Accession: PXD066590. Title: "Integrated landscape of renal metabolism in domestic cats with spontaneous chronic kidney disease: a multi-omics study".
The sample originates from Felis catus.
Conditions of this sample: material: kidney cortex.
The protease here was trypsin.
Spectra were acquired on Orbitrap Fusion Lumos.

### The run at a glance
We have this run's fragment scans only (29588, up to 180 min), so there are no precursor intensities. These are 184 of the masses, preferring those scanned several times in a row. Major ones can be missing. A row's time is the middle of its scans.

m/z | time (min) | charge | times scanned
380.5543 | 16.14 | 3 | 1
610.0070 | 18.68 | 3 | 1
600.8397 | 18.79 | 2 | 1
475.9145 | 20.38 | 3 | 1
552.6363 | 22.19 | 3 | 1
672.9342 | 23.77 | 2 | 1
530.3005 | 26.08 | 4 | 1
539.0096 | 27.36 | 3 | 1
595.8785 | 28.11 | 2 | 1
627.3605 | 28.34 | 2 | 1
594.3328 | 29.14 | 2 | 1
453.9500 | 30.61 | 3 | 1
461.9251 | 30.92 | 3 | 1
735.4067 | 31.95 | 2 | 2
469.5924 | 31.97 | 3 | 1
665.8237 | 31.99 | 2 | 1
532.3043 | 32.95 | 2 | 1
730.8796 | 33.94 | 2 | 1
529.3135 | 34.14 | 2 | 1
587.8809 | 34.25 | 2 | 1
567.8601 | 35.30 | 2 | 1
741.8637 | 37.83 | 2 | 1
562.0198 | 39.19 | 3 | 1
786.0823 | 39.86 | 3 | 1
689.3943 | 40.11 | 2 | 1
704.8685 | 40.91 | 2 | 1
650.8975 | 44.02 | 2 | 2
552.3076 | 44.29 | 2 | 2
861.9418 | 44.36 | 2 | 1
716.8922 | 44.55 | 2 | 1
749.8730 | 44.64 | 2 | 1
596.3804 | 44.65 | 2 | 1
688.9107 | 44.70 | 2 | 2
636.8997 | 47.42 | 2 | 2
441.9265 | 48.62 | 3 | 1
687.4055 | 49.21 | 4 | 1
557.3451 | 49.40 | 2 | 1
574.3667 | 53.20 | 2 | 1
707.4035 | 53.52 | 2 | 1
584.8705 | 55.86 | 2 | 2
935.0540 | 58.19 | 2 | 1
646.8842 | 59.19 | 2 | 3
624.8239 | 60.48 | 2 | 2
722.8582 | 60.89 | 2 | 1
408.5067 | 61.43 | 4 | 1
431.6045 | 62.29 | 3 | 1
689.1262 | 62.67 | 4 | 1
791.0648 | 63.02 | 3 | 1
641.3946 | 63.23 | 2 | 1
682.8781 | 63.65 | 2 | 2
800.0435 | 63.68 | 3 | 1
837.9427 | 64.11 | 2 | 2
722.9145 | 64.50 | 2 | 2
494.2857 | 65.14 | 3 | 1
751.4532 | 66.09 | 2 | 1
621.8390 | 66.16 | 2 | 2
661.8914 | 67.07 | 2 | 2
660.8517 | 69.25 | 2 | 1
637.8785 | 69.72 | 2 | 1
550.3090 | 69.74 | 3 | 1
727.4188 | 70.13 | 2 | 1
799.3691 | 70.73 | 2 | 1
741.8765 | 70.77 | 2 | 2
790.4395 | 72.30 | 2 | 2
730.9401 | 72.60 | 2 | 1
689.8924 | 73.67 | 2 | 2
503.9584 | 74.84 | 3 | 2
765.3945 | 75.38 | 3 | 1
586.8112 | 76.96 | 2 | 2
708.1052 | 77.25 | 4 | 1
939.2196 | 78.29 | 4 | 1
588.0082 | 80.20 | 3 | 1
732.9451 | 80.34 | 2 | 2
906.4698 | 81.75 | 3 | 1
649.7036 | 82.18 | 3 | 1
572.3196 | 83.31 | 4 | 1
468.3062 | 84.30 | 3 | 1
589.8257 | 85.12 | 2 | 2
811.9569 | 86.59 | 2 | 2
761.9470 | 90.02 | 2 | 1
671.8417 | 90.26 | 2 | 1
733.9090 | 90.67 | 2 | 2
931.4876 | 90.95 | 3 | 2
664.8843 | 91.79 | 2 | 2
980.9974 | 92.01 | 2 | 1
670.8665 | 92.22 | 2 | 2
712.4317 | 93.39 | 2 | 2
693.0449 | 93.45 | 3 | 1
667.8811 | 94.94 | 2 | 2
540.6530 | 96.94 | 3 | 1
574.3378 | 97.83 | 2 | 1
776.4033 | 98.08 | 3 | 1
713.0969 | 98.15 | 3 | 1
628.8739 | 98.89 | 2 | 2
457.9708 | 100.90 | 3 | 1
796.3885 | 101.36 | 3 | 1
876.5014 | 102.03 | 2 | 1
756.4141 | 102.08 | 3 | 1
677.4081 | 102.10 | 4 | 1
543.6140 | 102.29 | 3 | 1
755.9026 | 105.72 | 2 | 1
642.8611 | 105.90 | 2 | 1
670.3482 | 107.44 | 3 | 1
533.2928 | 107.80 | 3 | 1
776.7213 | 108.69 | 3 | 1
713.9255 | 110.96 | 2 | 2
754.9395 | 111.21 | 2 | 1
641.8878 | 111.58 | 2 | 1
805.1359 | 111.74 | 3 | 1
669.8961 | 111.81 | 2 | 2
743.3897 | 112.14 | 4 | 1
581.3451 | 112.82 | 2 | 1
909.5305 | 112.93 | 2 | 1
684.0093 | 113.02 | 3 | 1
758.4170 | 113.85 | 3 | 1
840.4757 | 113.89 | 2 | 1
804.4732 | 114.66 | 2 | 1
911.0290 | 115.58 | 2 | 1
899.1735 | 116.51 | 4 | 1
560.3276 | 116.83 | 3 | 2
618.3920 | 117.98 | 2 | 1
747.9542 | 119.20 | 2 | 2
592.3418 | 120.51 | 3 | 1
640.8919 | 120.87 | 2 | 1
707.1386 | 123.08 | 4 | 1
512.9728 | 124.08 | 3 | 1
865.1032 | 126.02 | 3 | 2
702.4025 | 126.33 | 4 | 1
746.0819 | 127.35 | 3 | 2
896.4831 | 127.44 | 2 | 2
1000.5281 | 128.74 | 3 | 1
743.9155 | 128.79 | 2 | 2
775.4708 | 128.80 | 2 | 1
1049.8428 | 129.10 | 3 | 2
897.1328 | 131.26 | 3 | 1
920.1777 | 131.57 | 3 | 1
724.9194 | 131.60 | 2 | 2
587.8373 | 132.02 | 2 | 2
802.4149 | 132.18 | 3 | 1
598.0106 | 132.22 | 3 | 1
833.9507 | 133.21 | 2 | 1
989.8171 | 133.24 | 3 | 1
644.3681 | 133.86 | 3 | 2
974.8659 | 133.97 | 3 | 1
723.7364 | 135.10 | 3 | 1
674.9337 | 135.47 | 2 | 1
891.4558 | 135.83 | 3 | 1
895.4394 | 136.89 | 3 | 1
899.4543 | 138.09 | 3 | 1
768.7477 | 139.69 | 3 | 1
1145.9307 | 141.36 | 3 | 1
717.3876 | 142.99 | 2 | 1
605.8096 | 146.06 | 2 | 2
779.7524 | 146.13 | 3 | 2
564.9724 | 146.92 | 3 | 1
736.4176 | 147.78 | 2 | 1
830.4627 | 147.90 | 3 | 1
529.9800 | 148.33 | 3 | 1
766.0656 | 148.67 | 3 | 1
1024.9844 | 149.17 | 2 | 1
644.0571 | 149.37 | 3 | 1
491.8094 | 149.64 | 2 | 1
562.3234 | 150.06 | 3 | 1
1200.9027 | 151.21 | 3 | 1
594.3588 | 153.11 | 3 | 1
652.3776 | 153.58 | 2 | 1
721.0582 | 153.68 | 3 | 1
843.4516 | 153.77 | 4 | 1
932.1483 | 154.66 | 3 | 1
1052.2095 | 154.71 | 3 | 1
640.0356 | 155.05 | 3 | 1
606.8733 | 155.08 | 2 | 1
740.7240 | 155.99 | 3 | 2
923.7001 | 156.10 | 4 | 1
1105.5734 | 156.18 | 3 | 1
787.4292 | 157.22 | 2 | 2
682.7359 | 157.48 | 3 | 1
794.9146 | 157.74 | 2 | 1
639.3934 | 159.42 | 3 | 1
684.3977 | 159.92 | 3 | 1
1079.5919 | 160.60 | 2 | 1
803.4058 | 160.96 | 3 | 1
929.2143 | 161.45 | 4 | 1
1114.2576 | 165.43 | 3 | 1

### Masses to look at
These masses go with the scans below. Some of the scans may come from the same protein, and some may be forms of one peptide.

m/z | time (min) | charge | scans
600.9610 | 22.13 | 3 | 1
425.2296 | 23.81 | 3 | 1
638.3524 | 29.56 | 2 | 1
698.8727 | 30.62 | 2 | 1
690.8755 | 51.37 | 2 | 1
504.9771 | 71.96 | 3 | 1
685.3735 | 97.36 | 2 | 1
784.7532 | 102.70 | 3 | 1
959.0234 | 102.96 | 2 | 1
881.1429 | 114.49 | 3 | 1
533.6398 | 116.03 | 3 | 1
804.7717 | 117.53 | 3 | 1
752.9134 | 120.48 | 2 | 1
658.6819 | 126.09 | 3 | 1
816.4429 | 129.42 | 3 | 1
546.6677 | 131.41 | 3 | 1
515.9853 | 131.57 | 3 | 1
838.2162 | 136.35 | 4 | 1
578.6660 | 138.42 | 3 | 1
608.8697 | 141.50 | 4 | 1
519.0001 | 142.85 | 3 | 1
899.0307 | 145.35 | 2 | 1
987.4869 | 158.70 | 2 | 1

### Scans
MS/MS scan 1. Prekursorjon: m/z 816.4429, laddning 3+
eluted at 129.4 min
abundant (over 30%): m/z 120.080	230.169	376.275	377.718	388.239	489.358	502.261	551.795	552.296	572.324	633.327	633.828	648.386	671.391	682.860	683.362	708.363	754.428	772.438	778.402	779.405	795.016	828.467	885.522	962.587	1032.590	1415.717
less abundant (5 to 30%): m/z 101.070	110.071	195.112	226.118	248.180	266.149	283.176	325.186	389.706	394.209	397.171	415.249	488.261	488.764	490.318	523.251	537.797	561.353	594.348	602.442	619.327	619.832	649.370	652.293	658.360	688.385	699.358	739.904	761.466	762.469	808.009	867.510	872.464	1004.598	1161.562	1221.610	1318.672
Possible identities:
* [TMT6plex]-SAPSVTLFPPSN[Deamidated]EELSANK[TMT6plex] (prob. 0.95)
From: Ig-like domain-containing protein (A0ABI7XR57)
Fragment assignments:
| m/z | ion |
|---|---|
| 120.08 | imm. F |
| 230.17 | whole tag |
| 376.28 | y1 |
| 388.24 | b2 |
| 397.17 | internal PPSN[Deamidated] |
| 490.32 | y2 |
| 561.35 | y3 |
| 572.32 | b4 |
| 648.39 | y4 |
| 671.39 | b5 |
| 699.36 | y11-H2O²⁺ |
| 708.36 | y11²⁺ |
| 754.43 | b6-H2O |
| 761.47 | y5 |
| 772.44 | b6 |
| 867.51 | b7-H2O |
| 885.52 | b7 |
| 1004.60 | a8 |
| 1032.59 | b8 |
| 1221.61 | y9 |
| 1318.67 | y10 |
| 1415.72 | y11 |

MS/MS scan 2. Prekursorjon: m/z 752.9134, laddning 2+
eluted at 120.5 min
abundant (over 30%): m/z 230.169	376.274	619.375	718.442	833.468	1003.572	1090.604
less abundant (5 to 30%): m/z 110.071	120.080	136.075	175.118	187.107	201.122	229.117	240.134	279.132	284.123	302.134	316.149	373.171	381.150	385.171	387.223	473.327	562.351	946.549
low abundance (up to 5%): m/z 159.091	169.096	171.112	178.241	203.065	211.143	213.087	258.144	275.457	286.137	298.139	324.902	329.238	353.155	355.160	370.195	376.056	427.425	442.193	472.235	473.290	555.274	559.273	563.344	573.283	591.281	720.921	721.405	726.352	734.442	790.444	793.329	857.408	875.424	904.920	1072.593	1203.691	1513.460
Possible identities:
* VSDLSGLDVGWK[TMT6plex] (prob. 0.99)
From: Peroxisomal bifunctional enzyme (EHHADH, A0ABI8A615)
Fragment assignments:
| m/z | ion |
|---|---|
| 159.09 | imm. W |
| 169.10 | b2-H2O |
| 171.11 | internal GL |
| 187.11 | b2 |
| 201.12 | internal LS |
| 203.07 | internal SD |
| 229.12 | internal DL |
| 230.17 | whole tag |
| 240.13 | internal LSG-H2O |
| 258.14 | internal LSG |
| 284.12 | b3-H2O |
| 286.14 | internal GLD |
| 298.14 | internal SDL-H2O |
| 302.13 | b3 |
| 316.15 | internal SDL |
| 373.17 | internal DLSG |
| 376.27 | y1 |
| 559.27 | b6 |
| 562.35 | y2 |
| 619.38 | y3 |
| 718.44 | y4 |
| 833.47 | y5 |
| 946.55 | y6 |
| 1003.57 | y7 |
| 1072.59 | y8-H2O |
| 1090.60 | y8 |
| 1203.69 | y9 |

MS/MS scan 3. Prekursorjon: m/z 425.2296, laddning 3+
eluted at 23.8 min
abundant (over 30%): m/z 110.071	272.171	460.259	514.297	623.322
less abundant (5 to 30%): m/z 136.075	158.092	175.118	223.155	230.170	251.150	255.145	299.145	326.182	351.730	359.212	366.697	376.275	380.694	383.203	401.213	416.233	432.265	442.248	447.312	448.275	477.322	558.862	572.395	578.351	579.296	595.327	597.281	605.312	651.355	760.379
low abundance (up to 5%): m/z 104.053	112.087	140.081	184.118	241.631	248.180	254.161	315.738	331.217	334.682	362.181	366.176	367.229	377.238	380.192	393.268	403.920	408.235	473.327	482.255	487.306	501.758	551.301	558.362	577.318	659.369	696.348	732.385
Possible identities:
* [TMT6plex]-ETYHIEPR (prob. 0.99)
From: Peroxisomal bifunctional enzyme (EHHADH, A0ABI8A615)
Fragment assignments:
| m/z | ion |
|---|---|
| 110.07 | imm. H |
| 112.09 | imm. R-NH3 |
| 136.08 | imm. Y |
| 158.09 | y1-NH3 |
| 175.12 | y1 |
| 223.16 | internal HI-CO |
| 230.17 | whole tag |
| 251.15 | internal HI |
| 254.16 | y2-H2O |
| 255.15 | y2-NH3 |
| 272.17 | y2 |
| 326.18 | y5²⁺ |
| 331.22 | a1 |
| 359.21 | b1 |
| 362.18 | internal HIE-H2O |
| 380.19 | internal HIE |
| 380.69 | b4²⁺ |
| 383.20 | y3-H2O |
| 401.21 | y3 |
| 432.27 | a2 |
| 442.25 | b2-H2O |
| 460.26 | b2 |
| 501.76 | b6²⁺ |
| 514.30 | y4 |
| 595.33 | a3 |
| 605.31 | b3-H2O |
| 623.32 | b3 |
| 651.36 | y5 |
| 732.39 | a4 |
| 760.38 | b4 |

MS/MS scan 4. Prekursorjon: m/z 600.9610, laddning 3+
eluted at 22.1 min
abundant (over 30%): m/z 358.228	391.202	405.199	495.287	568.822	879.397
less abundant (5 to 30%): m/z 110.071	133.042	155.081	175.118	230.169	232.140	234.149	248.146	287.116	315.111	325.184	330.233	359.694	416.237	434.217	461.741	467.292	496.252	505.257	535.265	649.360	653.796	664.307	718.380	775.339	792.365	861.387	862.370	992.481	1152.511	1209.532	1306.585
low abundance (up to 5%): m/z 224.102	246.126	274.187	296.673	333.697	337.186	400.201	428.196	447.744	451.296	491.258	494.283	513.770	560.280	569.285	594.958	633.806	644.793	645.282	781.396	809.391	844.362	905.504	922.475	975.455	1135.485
Possible identities:
* [TMT6plex]-QHPGC[Carbamidomethyl]LSQETC[Carbamidomethyl]VR (prob. 0.99)
From: Peroxisomal bifunctional enzyme (EHHADH, A0ABI8A615)
Fragment assignments:
| m/z | ion |
|---|---|
| 110.07 | imm. H |
| 133.04 | imm. C(cam) |
| 155.08 | internal PG |
| 175.12 | y1 |
| 230.17 | whole tag |
| 248.15 | b2²⁺ |
| 274.19 | y2 |
| 296.67 | b3²⁺ |
| 315.11 | internal PGC[Carbamidomethyl] |
| 325.18 | b4²⁺ |
| 330.23 | a1 |
| 358.23 | b1 |
| 405.20 | b5²⁺ |
| 428.20 | internal PGC[Carbamidomethyl]L |
| 434.22 | y3 |
| 461.74 | b6²⁺ |
| 467.29 | a2 |
| 495.29 | b2 |
| 496.25 | b7-H2O²⁺ |
| 505.26 | b7²⁺ |
| 535.27 | y4 |
| 560.28 | b8-H2O²⁺ |
| 569.29 | b8²⁺ |
| 594.96 | p-H2O³⁺ |
| 633.81 | b9²⁺ |
| 644.79 | y11-H2O²⁺ |
| 645.28 | y11-NH3²⁺ |
| 649.36 | b4 |
| 653.80 | y11²⁺ |
| 664.31 | y5 |
| 775.34 | y6-NH3 |
| 781.40 | a5 |
| 792.37 | y6 |
| 809.39 | b5 |
| 861.39 | y7-H2O |
| 862.37 | y7-NH3 |
| 879.40 | y7 |
| 922.48 | b6 |
| 975.46 | y8-NH3 |
| 992.48 | y8 |
| 1135.49 | y9-NH3 |
| 1152.51 | y9 |
| 1209.53 | y10 |
| 1306.59 | y11 |

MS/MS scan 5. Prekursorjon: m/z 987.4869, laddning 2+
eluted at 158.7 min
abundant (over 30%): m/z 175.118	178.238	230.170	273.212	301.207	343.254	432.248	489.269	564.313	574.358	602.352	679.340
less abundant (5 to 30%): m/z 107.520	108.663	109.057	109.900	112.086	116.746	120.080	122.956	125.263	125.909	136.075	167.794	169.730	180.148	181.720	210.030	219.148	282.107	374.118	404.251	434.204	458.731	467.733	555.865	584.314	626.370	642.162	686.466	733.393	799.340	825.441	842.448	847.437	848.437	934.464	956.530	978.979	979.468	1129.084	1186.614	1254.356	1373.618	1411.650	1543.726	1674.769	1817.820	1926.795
Possible identities: no confident match

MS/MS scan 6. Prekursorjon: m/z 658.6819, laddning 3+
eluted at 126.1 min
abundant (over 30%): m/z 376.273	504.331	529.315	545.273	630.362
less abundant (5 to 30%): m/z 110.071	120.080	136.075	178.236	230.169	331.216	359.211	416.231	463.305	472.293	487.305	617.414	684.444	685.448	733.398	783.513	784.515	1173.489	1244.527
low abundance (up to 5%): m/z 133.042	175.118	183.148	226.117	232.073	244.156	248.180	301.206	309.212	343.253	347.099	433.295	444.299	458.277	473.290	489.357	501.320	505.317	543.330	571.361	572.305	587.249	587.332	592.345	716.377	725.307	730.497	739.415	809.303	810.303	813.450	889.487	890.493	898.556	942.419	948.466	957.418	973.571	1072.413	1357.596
Possible identities:
* AC[Carbamidomethyl]DLVHNFTDAIIQK[TMT6plex] (prob. 0.99)
From: Uncharacterized protein (A0ABI8ALF3)
Fragment assignments:
| m/z | ion |
|---|---|
| 110.07 | imm. H |
| 120.08 | imm. F |
| 133.04 | imm. C(cam) |
| 230.17 | whole tag |
| 232.07 | b2 |
| 244.16 | y2-NH3²⁺ |
| 309.21 | y3²⁺ |
| 347.10 | b3 |
| 376.27 | y1 |
| 487.31 | y2-NH3 |
| 504.33 | y2 |
| 587.25 | b10²⁺ |
| 617.41 | y3 |
| 730.50 | y4 |
| 784.52 | y5-NH3 |
| 898.56 | y6-H2O |
| 957.42 | b8 |
| 1173.49 | b10 |
| 1244.53 | b11 |

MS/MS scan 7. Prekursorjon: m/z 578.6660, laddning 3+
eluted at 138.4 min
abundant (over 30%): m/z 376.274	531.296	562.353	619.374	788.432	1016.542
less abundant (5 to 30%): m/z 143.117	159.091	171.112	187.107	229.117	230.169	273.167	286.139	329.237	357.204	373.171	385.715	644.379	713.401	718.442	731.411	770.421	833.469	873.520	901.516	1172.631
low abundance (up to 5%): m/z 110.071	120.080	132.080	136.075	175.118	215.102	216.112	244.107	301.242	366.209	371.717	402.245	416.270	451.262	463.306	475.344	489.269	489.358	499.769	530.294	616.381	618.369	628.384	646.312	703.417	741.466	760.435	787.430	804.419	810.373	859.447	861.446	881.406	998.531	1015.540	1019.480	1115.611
Relative to scan 2, the neutral mass is about 229.16 Da heavier. The peaks in common include that scan's y1, y2, y3, y4 and y5. Shifted by that mass: scan 2's b2 to 416.27, b3 to 531.30, b6 to 788.43.
Possible identities:
* [TMT6plex]-VSDLSGLDVGWK[TMT6plex] (prob. 0.99)
From: Peroxisomal bifunctional enzyme (EHHADH, A0ABI8A615)
Fragment assignments:
| m/z | ion |
|---|---|
| 143.12 | internal GL-CO |
| 159.09 | imm. W |
| 171.11 | internal GL |
| 187.11 | internal DV-CO |
| 215.10 | internal DV |
| 216.11 | internal GW-CO |
| 229.12 | internal DL |
| 230.17 | whole tag |
| 244.11 | internal GW |
| 273.17 | y2-NH3²⁺ |
| 286.14 | internal GLD |
| 301.24 | a1 |
| 329.24 | b1 |
| 373.17 | internal DLSG |
| 376.27 | y1 |
| 416.27 | b2 |
| 531.30 | b3 |
| 562.35 | y2 |
| 616.38 | a4 |
| 619.37 | y3 |
| 644.38 | b4 |
| 703.42 | a5 |
| 713.40 | b5-H2O |
| 718.44 | y4 |
| 731.41 | b5 |
| 760.44 | a6 |
| 770.42 | b6-H2O |
| 788.43 | b6 |
| 833.47 | y5 |
| 873.52 | a7 |
| 901.52 | b7 |
| 998.53 | b8-H2O |
| 1016.54 | b8 |
| 1115.61 | b9 |
| 1172.63 | b10 |

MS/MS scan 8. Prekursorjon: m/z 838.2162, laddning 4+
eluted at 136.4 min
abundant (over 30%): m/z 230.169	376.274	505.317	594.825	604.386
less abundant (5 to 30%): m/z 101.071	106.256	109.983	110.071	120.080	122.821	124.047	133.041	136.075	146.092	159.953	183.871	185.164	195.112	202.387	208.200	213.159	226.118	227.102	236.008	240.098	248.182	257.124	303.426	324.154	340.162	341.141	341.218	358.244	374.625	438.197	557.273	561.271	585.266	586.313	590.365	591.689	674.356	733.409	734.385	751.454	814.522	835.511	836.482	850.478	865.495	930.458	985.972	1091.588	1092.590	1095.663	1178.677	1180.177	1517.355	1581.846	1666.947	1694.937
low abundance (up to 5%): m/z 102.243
Possible identities: no confident match

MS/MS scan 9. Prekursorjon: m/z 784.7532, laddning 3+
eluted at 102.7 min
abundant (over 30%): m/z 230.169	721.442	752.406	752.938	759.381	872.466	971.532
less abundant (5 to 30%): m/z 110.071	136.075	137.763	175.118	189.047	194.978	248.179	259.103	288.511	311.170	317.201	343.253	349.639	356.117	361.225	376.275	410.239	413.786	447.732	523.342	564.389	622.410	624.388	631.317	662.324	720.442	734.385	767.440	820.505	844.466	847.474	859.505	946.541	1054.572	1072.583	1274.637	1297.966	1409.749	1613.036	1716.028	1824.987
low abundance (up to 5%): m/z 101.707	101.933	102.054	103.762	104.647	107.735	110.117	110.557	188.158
Possible identities:
* [TMT6plex]-GQESAGIVTSDGNSVPTFK[TMT6plex] (prob. 0.99)
From: Amidophosphoribosyltransferase (PPAT, A0ABI7VZP0)
Fragment assignments:
| m/z | ion |
|---|---|
| 102.05 | imm. E |
| 230.17 | whole tag |
| 259.10 | internal GNS |
| 361.23 | y4²⁺ |
| 376.28 | y1 |
| 523.34 | y2 |
| 624.39 | y3 |
| 631.32 | b4 |
| 721.44 | y4 |
| 759.38 | b6 |
| 820.51 | y5 |
| 844.47 | a7 |
| 872.47 | b7 |
| 971.53 | b8 |
| 1054.57 | b9-H2O |
| 1072.58 | b9 |
| 1274.64 | b11 |

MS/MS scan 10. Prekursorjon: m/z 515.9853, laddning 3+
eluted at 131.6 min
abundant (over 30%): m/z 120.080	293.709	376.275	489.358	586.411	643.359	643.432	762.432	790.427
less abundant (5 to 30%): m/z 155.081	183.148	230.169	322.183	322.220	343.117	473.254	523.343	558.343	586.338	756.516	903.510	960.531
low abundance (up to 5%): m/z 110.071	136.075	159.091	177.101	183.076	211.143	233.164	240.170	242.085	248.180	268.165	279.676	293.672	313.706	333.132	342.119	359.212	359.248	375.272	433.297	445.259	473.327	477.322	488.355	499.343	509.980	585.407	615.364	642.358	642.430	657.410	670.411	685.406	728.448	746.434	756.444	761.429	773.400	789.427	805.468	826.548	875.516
Possible identities:
* [TMT6plex]-ENLGFLGPLK[TMT6plex] (prob. 0.99)
From: Succinate--CoA ligase [GDP-forming] subunit beta, mitochondrial (SUCLG2, A0ABI7W7C0)
Fragment assignments:
| m/z | ion |
|---|---|
| 120.08 | imm. F |
| 155.08 | internal GP |
| 183.15 | internal PL-CO |
| 211.14 | internal PL |
| 230.17 | whole tag |
| 268.17 | internal LGP |
| 293.71 | y3²⁺ |
| 313.71 | y4-NH3²⁺ |
| 322.22 | y4²⁺ |
| 359.21 | b1 |
| 359.25 | y1-NH3 |
| 376.28 | y1 |
| 445.26 | a2 |
| 473.25 | b2 |
| 489.36 | y2 |
| 509.98 | p-H2O³⁺ |
| 558.34 | a3 |
| 586.34 | b3 |
| 586.41 | y3 |
| 615.36 | a4 |
| 643.36 | b4 |
| 643.43 | y4 |
| 756.52 | y5 |
| 762.43 | a5 |
| 773.40 | b5-NH3 |
| 790.43 | b5 |
| 875.52 | a6 |
| 903.51 | b6 |
| 960.53 | b7 |

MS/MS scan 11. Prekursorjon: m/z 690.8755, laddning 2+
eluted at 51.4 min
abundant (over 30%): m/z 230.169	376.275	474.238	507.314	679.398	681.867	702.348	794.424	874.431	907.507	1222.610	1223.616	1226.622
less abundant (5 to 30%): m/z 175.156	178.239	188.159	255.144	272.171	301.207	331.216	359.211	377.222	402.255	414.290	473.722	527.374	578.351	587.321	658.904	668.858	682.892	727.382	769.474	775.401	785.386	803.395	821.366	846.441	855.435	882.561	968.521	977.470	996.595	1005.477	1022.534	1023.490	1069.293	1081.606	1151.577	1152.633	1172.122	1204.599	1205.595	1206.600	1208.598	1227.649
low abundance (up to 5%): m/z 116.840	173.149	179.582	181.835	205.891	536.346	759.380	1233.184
Possible identities:
* [TMT6plex]-EDIDTAMK[TMT6plex] (prob. 0.99)
From: 3-hydroxyacyl-CoA dehydrogenase (HADH, A0ABI7YC58)
Fragment assignments:
| m/z | ion |
|---|---|
| 230.17 | whole tag |
| 331.22 | a1 |
| 359.21 | b1 |
| 376.28 | y1 |
| 474.24 | b2 |
| 507.31 | y2 |
| 578.35 | y3 |
| 587.32 | b3 |
| 679.40 | y4 |
| 681.87 | p-H2O²⁺ |
| 702.35 | b4 |
| 775.40 | a5 |
| 785.39 | b5-H2O |
| 794.42 | y5 |
| 803.40 | b5 |
| 846.44 | a6 |
| 874.43 | b6 |
| 907.51 | y6 |
| 1005.48 | b7 |
| 1022.53 | y7 |
Likely also present: [TMT6plex]-AIIQNLNNPR, charge 2, m/z 691.41; its peaks: y2 272.17, b2 414.29, b3 527.37, y6 727.38, b5 769.47, y7 855.44, b6 882.56, y8 968.52, b7 996.60, y9 1081.61

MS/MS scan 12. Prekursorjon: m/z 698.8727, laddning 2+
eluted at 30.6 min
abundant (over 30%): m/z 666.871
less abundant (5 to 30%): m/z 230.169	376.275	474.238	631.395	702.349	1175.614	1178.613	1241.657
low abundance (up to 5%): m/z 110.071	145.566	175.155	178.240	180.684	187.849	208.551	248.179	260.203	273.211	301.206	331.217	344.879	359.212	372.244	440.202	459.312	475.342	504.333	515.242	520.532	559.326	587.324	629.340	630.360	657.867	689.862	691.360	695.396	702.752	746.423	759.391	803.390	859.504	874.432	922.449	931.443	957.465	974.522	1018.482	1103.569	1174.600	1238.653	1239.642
Compared with scan 11, this peptide measures about 15.99 Da heavier. Shared peaks include that scan's b1, b2, b3, b4, b5, b6 and y1. Moved by the same mass: scan 11's y4 to 695.40.
Possible identities:
* [TMT6plex]-EDIDTAM[Oxidation]K[TMT6plex] (prob. 0.99)
From: 3-hydroxyacyl-CoA dehydrogenase (HADH, A0ABI7YC58)
Fragment assignments:
| m/z | ion |
|---|---|
| 230.17 | whole tag |
| 331.22 | a1 |
| 359.21 | b1 |
| 376.28 | y1 |
| 459.31 | y2-CH4SO |
| 474.24 | b2 |
| 559.33 | a3 |
| 587.32 | b3 |
| 631.40 | y4-CH4SO |
| 666.87 | p-CH4SO²⁺ |
| 689.86 | p-H2O²⁺ |
| 695.40 | y4 |
| 702.35 | b4 |
| 746.42 | y5-CH4SO |
| 803.39 | b5 |
| 859.50 | y6-CH4SO |
| 874.43 | b6 |
| 957.47 | b7-CH4SO |

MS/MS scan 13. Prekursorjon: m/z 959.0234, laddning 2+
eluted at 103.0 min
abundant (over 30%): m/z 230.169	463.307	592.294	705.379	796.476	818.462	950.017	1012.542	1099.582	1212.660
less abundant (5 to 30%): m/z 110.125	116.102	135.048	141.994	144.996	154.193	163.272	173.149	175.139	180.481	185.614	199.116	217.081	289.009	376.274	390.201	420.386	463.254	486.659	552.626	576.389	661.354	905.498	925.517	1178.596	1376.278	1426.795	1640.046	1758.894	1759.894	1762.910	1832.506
Possible identities:
* [TMT6plex]-C[Carbamidomethyl]TTLISSEGYISK[TMT6plex] (prob. 0.99)
From: Polymeric immunoglobulin receptor (PIGR, A0ABI7W8F2)
Fragment assignments:
| m/z | ion |
|---|---|
| 217.08 | internal SE |
| 230.17 | whole tag |
| 376.27 | y1 |
| 390.20 | b1 |
| 463.25 | a2 |
| 463.31 | y2 |
| 576.39 | y3 |
| 592.29 | b3 |
| 705.38 | b4 |
| 796.48 | y5 |
| 818.46 | b5 |
| 905.50 | b6 |
| 925.52 | y6 |
| 950.02 | p-H2O²⁺ |
| 1012.54 | y7 |
| 1099.58 | y8 |
| 1178.60 | b9 |
| 1212.66 | y9 |
| 1426.80 | y11 |

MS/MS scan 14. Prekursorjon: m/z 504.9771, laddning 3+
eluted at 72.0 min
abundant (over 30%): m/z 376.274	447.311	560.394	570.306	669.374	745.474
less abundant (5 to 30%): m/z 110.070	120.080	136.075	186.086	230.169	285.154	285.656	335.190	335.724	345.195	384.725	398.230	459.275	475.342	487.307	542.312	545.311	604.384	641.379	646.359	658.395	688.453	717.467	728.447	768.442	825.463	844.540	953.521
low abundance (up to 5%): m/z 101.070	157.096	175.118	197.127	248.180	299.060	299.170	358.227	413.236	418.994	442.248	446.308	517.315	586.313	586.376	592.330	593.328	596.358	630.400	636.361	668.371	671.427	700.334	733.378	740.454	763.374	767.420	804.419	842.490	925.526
Possible identities:
* [TMT6plex]-DPQVVGQLAK[TMT6plex] (prob. 0.99)
From: Succinate--CoA ligase [GDP-forming] subunit beta, mitochondrial (SUCLG2, A0ABI7W7C0)
Fragment assignments:
| m/z | ion |
|---|---|
| 101.07 | imm. Q |
| 157.10 | internal VG |
| 186.09 | internal GQ |
| 230.17 | whole tag |
| 285.15 | internal VGQ |
| 299.17 | internal GQL |
| 345.20 | b1 |
| 376.27 | y1 |
| 442.25 | b2 |
| 447.31 | y2 |
| 542.31 | a3 |
| 560.39 | y3 |
| 570.31 | b3 |
| 641.38 | a4 |
| 669.37 | b4 |
| 671.43 | y4-NH3 |
| 688.45 | y4 |
| 728.45 | y5-NH3 |
| 745.47 | y5 |
| 768.44 | b5 |
| 825.46 | b6 |
| 844.54 | y6 |
| 925.53 | a7 |
| 953.52 | b7 |

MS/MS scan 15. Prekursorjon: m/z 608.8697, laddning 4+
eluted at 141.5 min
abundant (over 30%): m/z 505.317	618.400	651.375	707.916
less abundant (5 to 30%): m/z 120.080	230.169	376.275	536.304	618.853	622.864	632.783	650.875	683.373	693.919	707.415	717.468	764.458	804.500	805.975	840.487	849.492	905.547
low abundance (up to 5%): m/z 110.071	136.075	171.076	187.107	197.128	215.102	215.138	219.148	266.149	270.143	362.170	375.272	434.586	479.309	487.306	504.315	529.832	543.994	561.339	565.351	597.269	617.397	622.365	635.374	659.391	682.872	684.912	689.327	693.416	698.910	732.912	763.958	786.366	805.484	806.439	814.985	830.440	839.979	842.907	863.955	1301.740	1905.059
Possible identities:
* [TMT6plex]-K[TMT6plex]QLETADGIITSVLEK[TMT6plex] (prob. 0.99)
From: Peroxisomal bifunctional enzyme (EHHADH, A0ABI8A615)
Fragment assignments:
| m/z | ion |
|---|---|
| 187.11 | internal SV |
| 197.13 | internal IT-H2O |
| 215.14 | internal IT |
| 230.17 | whole tag |
| 376.28 | y1 |
| 479.31 | b4²⁺ |
| 487.31 | y2-H2O |
| 505.32 | y2 |
| 529.83 | b5²⁺ |
| 565.35 | b6²⁺ |
| 618.40 | y3 |
| 622.86 | b7²⁺ |
| 651.38 | b8²⁺ |
| 698.91 | b9-H2O²⁺ |
| 707.92 | b9²⁺ |
| 717.47 | y4 |
| 764.46 | b10²⁺ |
| 804.50 | y5 |
| 805.98 | b11-H2O²⁺ |
| 814.99 | b11²⁺ |
| 849.49 | b12-H2O²⁺ |
| 905.55 | y6 |
| 1301.74 | b8 |

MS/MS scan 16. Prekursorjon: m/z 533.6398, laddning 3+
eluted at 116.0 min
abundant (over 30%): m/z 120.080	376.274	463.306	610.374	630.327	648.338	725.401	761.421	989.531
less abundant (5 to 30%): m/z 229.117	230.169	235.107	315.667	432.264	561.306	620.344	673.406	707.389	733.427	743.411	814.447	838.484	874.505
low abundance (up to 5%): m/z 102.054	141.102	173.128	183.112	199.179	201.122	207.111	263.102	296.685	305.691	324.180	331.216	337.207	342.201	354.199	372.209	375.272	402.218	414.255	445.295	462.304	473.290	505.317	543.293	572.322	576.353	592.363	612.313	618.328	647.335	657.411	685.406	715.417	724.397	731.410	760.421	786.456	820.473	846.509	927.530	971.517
Possible identities:
* [TMT6plex]-TTESLIDFSK[TMT6plex] (prob. 0.99)
From: 3-hydroxyacyl-CoA dehydrogenase (HADH, A0ABI7YC58)
Fragment assignments:
| m/z | ion |
|---|---|
| 102.05 | imm. E |
| 120.08 | imm. F |
| 173.13 | internal SL-CO |
| 183.11 | internal SL-H2O |
| 201.12 | internal SL |
| 207.11 | internal FS-CO |
| 229.12 | internal ID |
| 230.17 | whole tag |
| 235.11 | internal FS |
| 263.10 | internal DF |
| 296.69 | y3-H2O²⁺ |
| 305.69 | y3²⁺ |
| 331.22 | b1 |
| 342.20 | internal LID |
| 354.20 | y4-H2O²⁺ |
| 376.27 | y1 |
| 414.26 | b2-H2O |
| 432.26 | b2 |
| 445.30 | y2-H2O |
| 463.31 | y2 |
| 543.29 | b3-H2O |
| 561.31 | b3 |
| 592.36 | y3-H2O |
| 610.37 | y3 |
| 620.34 | a4 |
| 630.33 | b4-H2O |
| 648.34 | b4 |
| 707.39 | y4-H2O |
| 725.40 | y4 |
| 733.43 | a5 |
| 743.41 | b5-H2O |
| 761.42 | b5 |
| 820.47 | y5-H2O |
| 838.48 | y5 |
| 846.51 | a6 |
| 874.51 | b6 |
| 971.52 | b7-H2O |
| 989.53 | b7 |

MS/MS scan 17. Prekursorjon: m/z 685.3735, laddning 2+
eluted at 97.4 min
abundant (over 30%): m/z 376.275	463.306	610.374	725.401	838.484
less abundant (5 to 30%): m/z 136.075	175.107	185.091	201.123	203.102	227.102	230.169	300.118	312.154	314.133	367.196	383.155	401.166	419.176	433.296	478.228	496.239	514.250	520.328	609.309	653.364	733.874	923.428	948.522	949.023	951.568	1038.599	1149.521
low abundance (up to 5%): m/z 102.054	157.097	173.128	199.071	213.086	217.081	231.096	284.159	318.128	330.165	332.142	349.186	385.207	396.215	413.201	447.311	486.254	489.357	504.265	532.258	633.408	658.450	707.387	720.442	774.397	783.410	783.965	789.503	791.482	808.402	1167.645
Compared with scan 16, the neutral mass is about 229.17 Da lighter. The peaks in common include that scan's y1, y2, y3, y4 and y5. Moved by the same mass: scan 16's b2 to 203.10, b3 to 332.14, b4 to 419.18, b5 to 532.26.
Possible identities:
* TTESLIDFSK[TMT6plex] (prob. 0.99)
From: 3-hydroxyacyl-CoA dehydrogenase (HADH, A0ABI7YC58)
Fragment assignments:
| m/z | ion |
|---|---|
| 102.05 | imm. E |
| 173.13 | internal SL-CO |
| 175.11 | a2 |
| 185.09 | b2-H2O |
| 199.07 | internal ES-H2O |
| 201.12 | internal SL |
| 203.10 | b2 |
| 213.09 | internal TE-H2O |
| 217.08 | internal ES |
| 230.17 | whole tag |
| 231.10 | internal TE |
| 300.12 | internal TES-H2O |
| 312.15 | internal ESL-H2O |
| 314.13 | b3-H2O |
| 318.13 | internal TES |
| 330.17 | internal ESL |
| 332.14 | b3 |
| 376.28 | y1 |
| 401.17 | b4-H2O |
| 419.18 | b4 |
| 463.31 | y2 |
| 504.27 | a5 |
| 514.25 | b5-H2O |
| 532.26 | b5 |
| 610.37 | y3 |
| 707.39 | y4-H2O |
| 725.40 | y4 |
| 838.48 | y5 |
| 951.57 | y6 |
| 1038.60 | y7 |
| 1167.65 | y8 |

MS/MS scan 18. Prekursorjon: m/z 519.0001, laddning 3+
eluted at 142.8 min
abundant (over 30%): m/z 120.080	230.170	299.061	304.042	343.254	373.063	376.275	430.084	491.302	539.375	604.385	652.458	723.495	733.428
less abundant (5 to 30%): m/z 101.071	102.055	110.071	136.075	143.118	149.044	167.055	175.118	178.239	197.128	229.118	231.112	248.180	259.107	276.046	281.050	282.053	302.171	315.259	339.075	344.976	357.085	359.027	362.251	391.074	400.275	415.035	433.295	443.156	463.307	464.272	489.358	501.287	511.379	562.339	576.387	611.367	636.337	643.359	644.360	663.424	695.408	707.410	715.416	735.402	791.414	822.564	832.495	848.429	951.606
Possible identities:
* [TMT6plex]-IPVIAVELDK[TMT6plex] (prob. 0.99)
From: Peroxisomal bifunctional enzyme (EHHADH, A0ABI8A615)
Fragment assignments:
| m/z | ion |
|---|---|
| 102.06 | imm. E |
| 197.13 | internal PV |
| 229.12 | internal VE |
| 230.17 | whole tag |
| 315.26 | a1 |
| 343.25 | b1 |
| 376.28 | y1 |
| 491.30 | y2 |
| 511.38 | a3 |
| 539.38 | b3 |
| 604.39 | y3 |
| 652.46 | b4 |
| 715.42 | y4-H2O |
| 723.50 | b5 |
| 733.43 | y4 |
| 822.56 | b6 |
| 832.50 | y5 |
| 951.61 | b7 |

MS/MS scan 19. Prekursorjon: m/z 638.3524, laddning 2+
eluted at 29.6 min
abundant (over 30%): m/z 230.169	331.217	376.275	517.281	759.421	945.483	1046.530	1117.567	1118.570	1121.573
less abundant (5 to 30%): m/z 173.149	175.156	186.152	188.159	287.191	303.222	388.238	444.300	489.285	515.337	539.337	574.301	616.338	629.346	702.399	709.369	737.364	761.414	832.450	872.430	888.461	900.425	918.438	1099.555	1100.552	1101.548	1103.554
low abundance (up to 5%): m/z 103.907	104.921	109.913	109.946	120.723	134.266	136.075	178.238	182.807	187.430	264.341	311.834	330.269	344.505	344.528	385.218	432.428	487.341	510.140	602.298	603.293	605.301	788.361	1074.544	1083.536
Possible identities:
* [TMT6plex]-TGEGYYK[TMT6plex] (prob. 0.99)
From: 3-hydroxyacyl-CoA dehydrogenase (HADH, A0ABI7YC58)
Fragment assignments:
| m/z | ion |
|---|---|
| 136.08 | imm. Y |
| 230.17 | whole tag |
| 303.22 | a1 |
| 331.22 | b1 |
| 376.28 | y1 |
| 388.24 | b2 |
| 489.29 | a3 |
| 517.28 | b3 |
| 539.34 | y2 |
| 574.30 | b4 |
| 629.35 | p-H2O²⁺ |
| 702.40 | y3 |
| 709.37 | a5 |
| 737.36 | b5 |
| 759.42 | y4 |
| 872.43 | a6 |
| 888.46 | y5 |
| 900.43 | b6 |
| 945.48 | y6 |

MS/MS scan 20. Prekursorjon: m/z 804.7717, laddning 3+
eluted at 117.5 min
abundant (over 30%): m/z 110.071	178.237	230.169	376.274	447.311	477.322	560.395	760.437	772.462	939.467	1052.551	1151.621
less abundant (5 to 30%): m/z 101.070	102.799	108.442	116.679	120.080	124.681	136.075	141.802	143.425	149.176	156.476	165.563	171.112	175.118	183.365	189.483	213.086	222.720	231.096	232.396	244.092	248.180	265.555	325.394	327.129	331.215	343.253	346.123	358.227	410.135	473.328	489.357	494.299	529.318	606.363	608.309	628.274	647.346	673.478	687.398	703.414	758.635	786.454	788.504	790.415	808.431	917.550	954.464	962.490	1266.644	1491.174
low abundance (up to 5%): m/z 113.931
Possible identities:
* VAAATGHTVMLVDQTEDILAK[TMT6plex] (prob. 0.99)
From: 3-hydroxyacyl-CoA dehydrogenase (HADH, A0ABI7YC58)
Fragment assignments:
| m/z | ion |
|---|---|
| 101.07 | imm. Q |
| 110.07 | imm. H |
| 171.11 | b2 |
| 230.17 | whole tag |
| 346.12 | internal TED |
| 376.27 | y1 |
| 447.31 | y2 |
| 560.40 | y3 |
| 608.31 | b7 |
| 673.48 | y4 |
| 788.50 | y5 |
| 790.42 | b9-H2O |
| 808.43 | b9 |
| 917.55 | y6 |
| 939.47 | b10 |
| 1052.55 | b11 |
| 1151.62 | b12 |
| 1266.64 | b13 |

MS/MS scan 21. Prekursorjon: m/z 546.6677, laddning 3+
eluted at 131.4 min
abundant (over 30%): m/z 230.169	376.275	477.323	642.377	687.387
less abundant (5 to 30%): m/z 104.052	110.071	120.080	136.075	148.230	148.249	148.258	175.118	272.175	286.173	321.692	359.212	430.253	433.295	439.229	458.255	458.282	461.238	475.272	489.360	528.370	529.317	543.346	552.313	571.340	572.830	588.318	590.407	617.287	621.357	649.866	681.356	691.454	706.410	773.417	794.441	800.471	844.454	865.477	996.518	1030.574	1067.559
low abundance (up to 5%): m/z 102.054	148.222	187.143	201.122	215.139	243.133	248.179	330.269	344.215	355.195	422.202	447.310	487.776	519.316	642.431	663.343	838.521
Possible identities:
* [TMT6plex]-EASAVLFTITK[TMT6plex] (prob. 0.99)
From: Ribosomal protein S6 kinase (EIF1AX, A0ABI7VY58)
Fragment assignments:
| m/z | ion |
|---|---|
| 102.05 | imm. E |
| 120.08 | imm. F |
| 230.17 | whole tag |
| 359.21 | b1 |
| 376.28 | y1 |
| 430.25 | b2 |
| 477.32 | y2 |
| 588.32 | b4 |
| 590.41 | y3 |
| 687.39 | b5 |
| 691.45 | y4 |
| 800.47 | b6 |
| 838.52 | y5 |
| 1030.57 | b8-H2O |
Likely also present: [TMT6plex]-NNIAMALELTYR, charge 3, m/z 546.63; its peaks: y1 175.12, y3 439.23, b2 458.26, y4 552.31, b3 571.34, b4 642.38, y5 681.36, b5 773.42, y6 794.44, b6 844.45, y7 865.48, y8 996.52, y9 1067.56

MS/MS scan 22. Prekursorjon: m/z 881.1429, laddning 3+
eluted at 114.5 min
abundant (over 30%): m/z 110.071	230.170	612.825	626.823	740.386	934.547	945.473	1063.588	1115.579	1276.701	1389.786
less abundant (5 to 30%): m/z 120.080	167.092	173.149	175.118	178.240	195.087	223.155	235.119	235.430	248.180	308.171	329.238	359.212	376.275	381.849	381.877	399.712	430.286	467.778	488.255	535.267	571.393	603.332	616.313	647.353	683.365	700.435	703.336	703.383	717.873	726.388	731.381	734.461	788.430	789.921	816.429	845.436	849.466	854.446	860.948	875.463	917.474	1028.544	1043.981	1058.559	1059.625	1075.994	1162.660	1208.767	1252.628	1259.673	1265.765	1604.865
Possible identities:
* [TMT6plex]-EEGASLELGHLNVEPHEGLLLR (prob. 0.99)
From: Glycosyl hydrolase family 13 catalytic domain-containing protein (SLC3A2, A0ABI8A966)
Fragment assignments:
| m/z | ion |
|---|---|
| 110.07 | imm. H |
| 167.09 | internal GH-CO |
| 175.12 | y1 |
| 195.09 | internal GH |
| 230.17 | whole tag |
| 235.12 | internal PH |
| 308.17 | internal LGH |
| 359.21 | b1 |
| 467.78 | y8²⁺ |
| 488.26 | b2 |
| 571.39 | y5 |
| 616.31 | b4 |
| 626.82 | b10²⁺ |
| 647.35 | internal PHEGLL |
| 683.37 | b11²⁺ |
| 700.44 | y6 |
| 731.38 | b12-H2O²⁺ |
| 740.39 | b12²⁺ |
| 788.43 | a6 |
| 789.92 | b13²⁺ |
| 816.43 | b6 |
| 845.44 | b14-H2O²⁺ |
| 854.45 | b14²⁺ |
| 875.46 | p-NH3³⁺ |
| 917.47 | a7 |
| 934.55 | y8 |
| 945.47 | b7 |
| 1058.56 | b8 |
| 1063.59 | y9 |
| 1115.58 | b9 |
| 1162.66 | y10 |
| 1252.63 | b10 |
| 1259.67 | y11-NH3 |
| 1276.70 | y11 |
| 1389.79 | y12 |

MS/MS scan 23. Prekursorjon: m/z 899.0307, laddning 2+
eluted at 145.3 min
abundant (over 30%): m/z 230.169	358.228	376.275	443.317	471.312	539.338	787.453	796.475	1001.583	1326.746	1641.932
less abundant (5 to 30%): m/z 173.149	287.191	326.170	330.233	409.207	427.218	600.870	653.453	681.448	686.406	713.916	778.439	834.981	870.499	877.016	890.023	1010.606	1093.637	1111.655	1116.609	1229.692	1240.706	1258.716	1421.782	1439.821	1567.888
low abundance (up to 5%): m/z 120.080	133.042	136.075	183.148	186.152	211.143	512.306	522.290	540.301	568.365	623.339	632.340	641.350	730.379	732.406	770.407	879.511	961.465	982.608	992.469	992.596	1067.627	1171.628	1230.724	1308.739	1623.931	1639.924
Possible identities:
* [TMT6plex]-GALPLDTITFYK[TMT6plex] (prob. 0.99)
From: Endoplasmic reticulum resident protein 29 (ERP29, A0ABI8AEB0)
Fragment assignments:
| m/z | ion |
|---|---|
| 120.08 | imm. F |
| 136.08 | imm. Y |
| 183.15 | internal LP-CO |
| 211.14 | internal LP |
| 230.17 | whole tag |
| 287.19 | b1 |
| 326.17 | internal PLD |
| 330.23 | a2 |
| 358.23 | b2 |
| 376.28 | y1 |
| 427.22 | internal PLDT |
| 443.32 | a3 |
| 471.31 | b3 |
| 539.34 | y2 |
| 540.30 | internal PLDTI |
| 568.37 | b4 |
| 641.35 | internal PLDTIT |
| 653.45 | a5 |
| 681.45 | b5 |
| 686.41 | y3 |
| 787.45 | y4 |
| 796.48 | b6 |
| 879.51 | b7-H2O |
| 890.02 | p-H2O²⁺ |
| 982.61 | a8 |
| 992.60 | b8-H2O |
| 1001.58 | y6 |
| 1010.61 | b8 |
| 1093.64 | b9-H2O |
| 1111.66 | b9 |
| 1116.61 | y7 |
| 1229.69 | y8 |
| 1230.72 | a10 |
| 1240.71 | b10-H2O |
| 1258.72 | b10 |
| 1308.74 | y9-H2O |
| 1326.75 | y9 |
| 1421.78 | b11 |
| 1439.82 | y10 |

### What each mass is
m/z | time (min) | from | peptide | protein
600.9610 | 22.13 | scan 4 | [TMT6plex]-QHPGC[Carbamidomethyl]LSQETC[Carbamidomethyl]VR | EHHADH
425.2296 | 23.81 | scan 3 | [TMT6plex]-ETYHIEPR | EHHADH
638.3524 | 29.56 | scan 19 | [TMT6plex]-TGEGYYK[TMT6plex] | HADH
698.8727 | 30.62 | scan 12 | [TMT6plex]-EDIDTAM[Oxidation]K[TMT6plex] | HADH
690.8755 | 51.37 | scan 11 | [TMT6plex]-EDIDTAMK[TMT6plex] | HADH
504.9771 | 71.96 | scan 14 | [TMT6plex]-DPQVVGQLAK[TMT6plex] | SUCLG2
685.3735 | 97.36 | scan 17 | TTESLIDFSK[TMT6plex] | HADH
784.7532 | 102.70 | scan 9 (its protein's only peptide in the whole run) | [TMT6plex]-GQESAGIVTSDGNSVPTFK[TMT6plex] | PPAT (rests on one peptide)
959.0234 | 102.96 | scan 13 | [TMT6plex]-C[Carbamidomethyl]TTLISSEGYISK[TMT6plex] | PIGR
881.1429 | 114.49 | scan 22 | [TMT6plex]-EEGASLELGHLNVEPHEGLLLR | SLC3A2
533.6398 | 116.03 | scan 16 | [TMT6plex]-TTESLIDFSK[TMT6plex] | HADH
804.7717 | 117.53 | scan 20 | VAAATGHTVMLVDQTEDILAK[TMT6plex] | HADH
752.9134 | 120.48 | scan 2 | VSDLSGLDVGWK[TMT6plex] | EHHADH
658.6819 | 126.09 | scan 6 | AC[Carbamidomethyl]DLVHNFTDAIIQK[TMT6plex] | Uncharacterized protein (A0ABI8ALF3)
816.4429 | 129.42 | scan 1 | [TMT6plex]-SAPSVTLFPPSN[Deamidated]EELSANK[TMT6plex] | Ig-like domain-containing protein (A0ABI7XR57)
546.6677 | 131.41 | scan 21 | [TMT6plex]-EASAVLFTITK[TMT6plex] | EIF1AX
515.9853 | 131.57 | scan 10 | [TMT6plex]-ENLGFLGPLK[TMT6plex] | SUCLG2
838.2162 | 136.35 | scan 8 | unknown | -
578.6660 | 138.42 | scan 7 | [TMT6plex]-VSDLSGLDVGWK[TMT6plex] | EHHADH
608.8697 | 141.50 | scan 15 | [TMT6plex]-K[TMT6plex]QLETADGIITSVLEK[TMT6plex] | EHHADH
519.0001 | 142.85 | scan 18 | [TMT6plex]-IPVIAVELDK[TMT6plex] | EHHADH
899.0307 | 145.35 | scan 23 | [TMT6plex]-GALPLDTITFYK[TMT6plex] | ERP29
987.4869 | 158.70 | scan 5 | unknown | -

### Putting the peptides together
- Scans 2, 3, 4, 7, 15 and 18: 5 peptides of Peroxisomal bifunctional enzyme (EHHADH, A0ABI8A615). These scans cover residues 306-318, 404-429, 604-615 and 688-695 of its 806 residues.
- Scans 10 and 14: 2 peptides of Succinate--CoA ligase [GDP-forming] subunit beta, mitochondrial (SUCLG2, A0ABI7W7C0). These scans cover residues 109-118 and 209-218 of its 454 residues.
- Scans 11, 12, 16, 17, 19 and 20: 4 peptides of 3-hydroxyacyl-CoA dehydrogenase (HADH, A0ABI7YC58). These scans cover residues 45-65, 193-202, 242-249 and 306-312 of its 314 residues.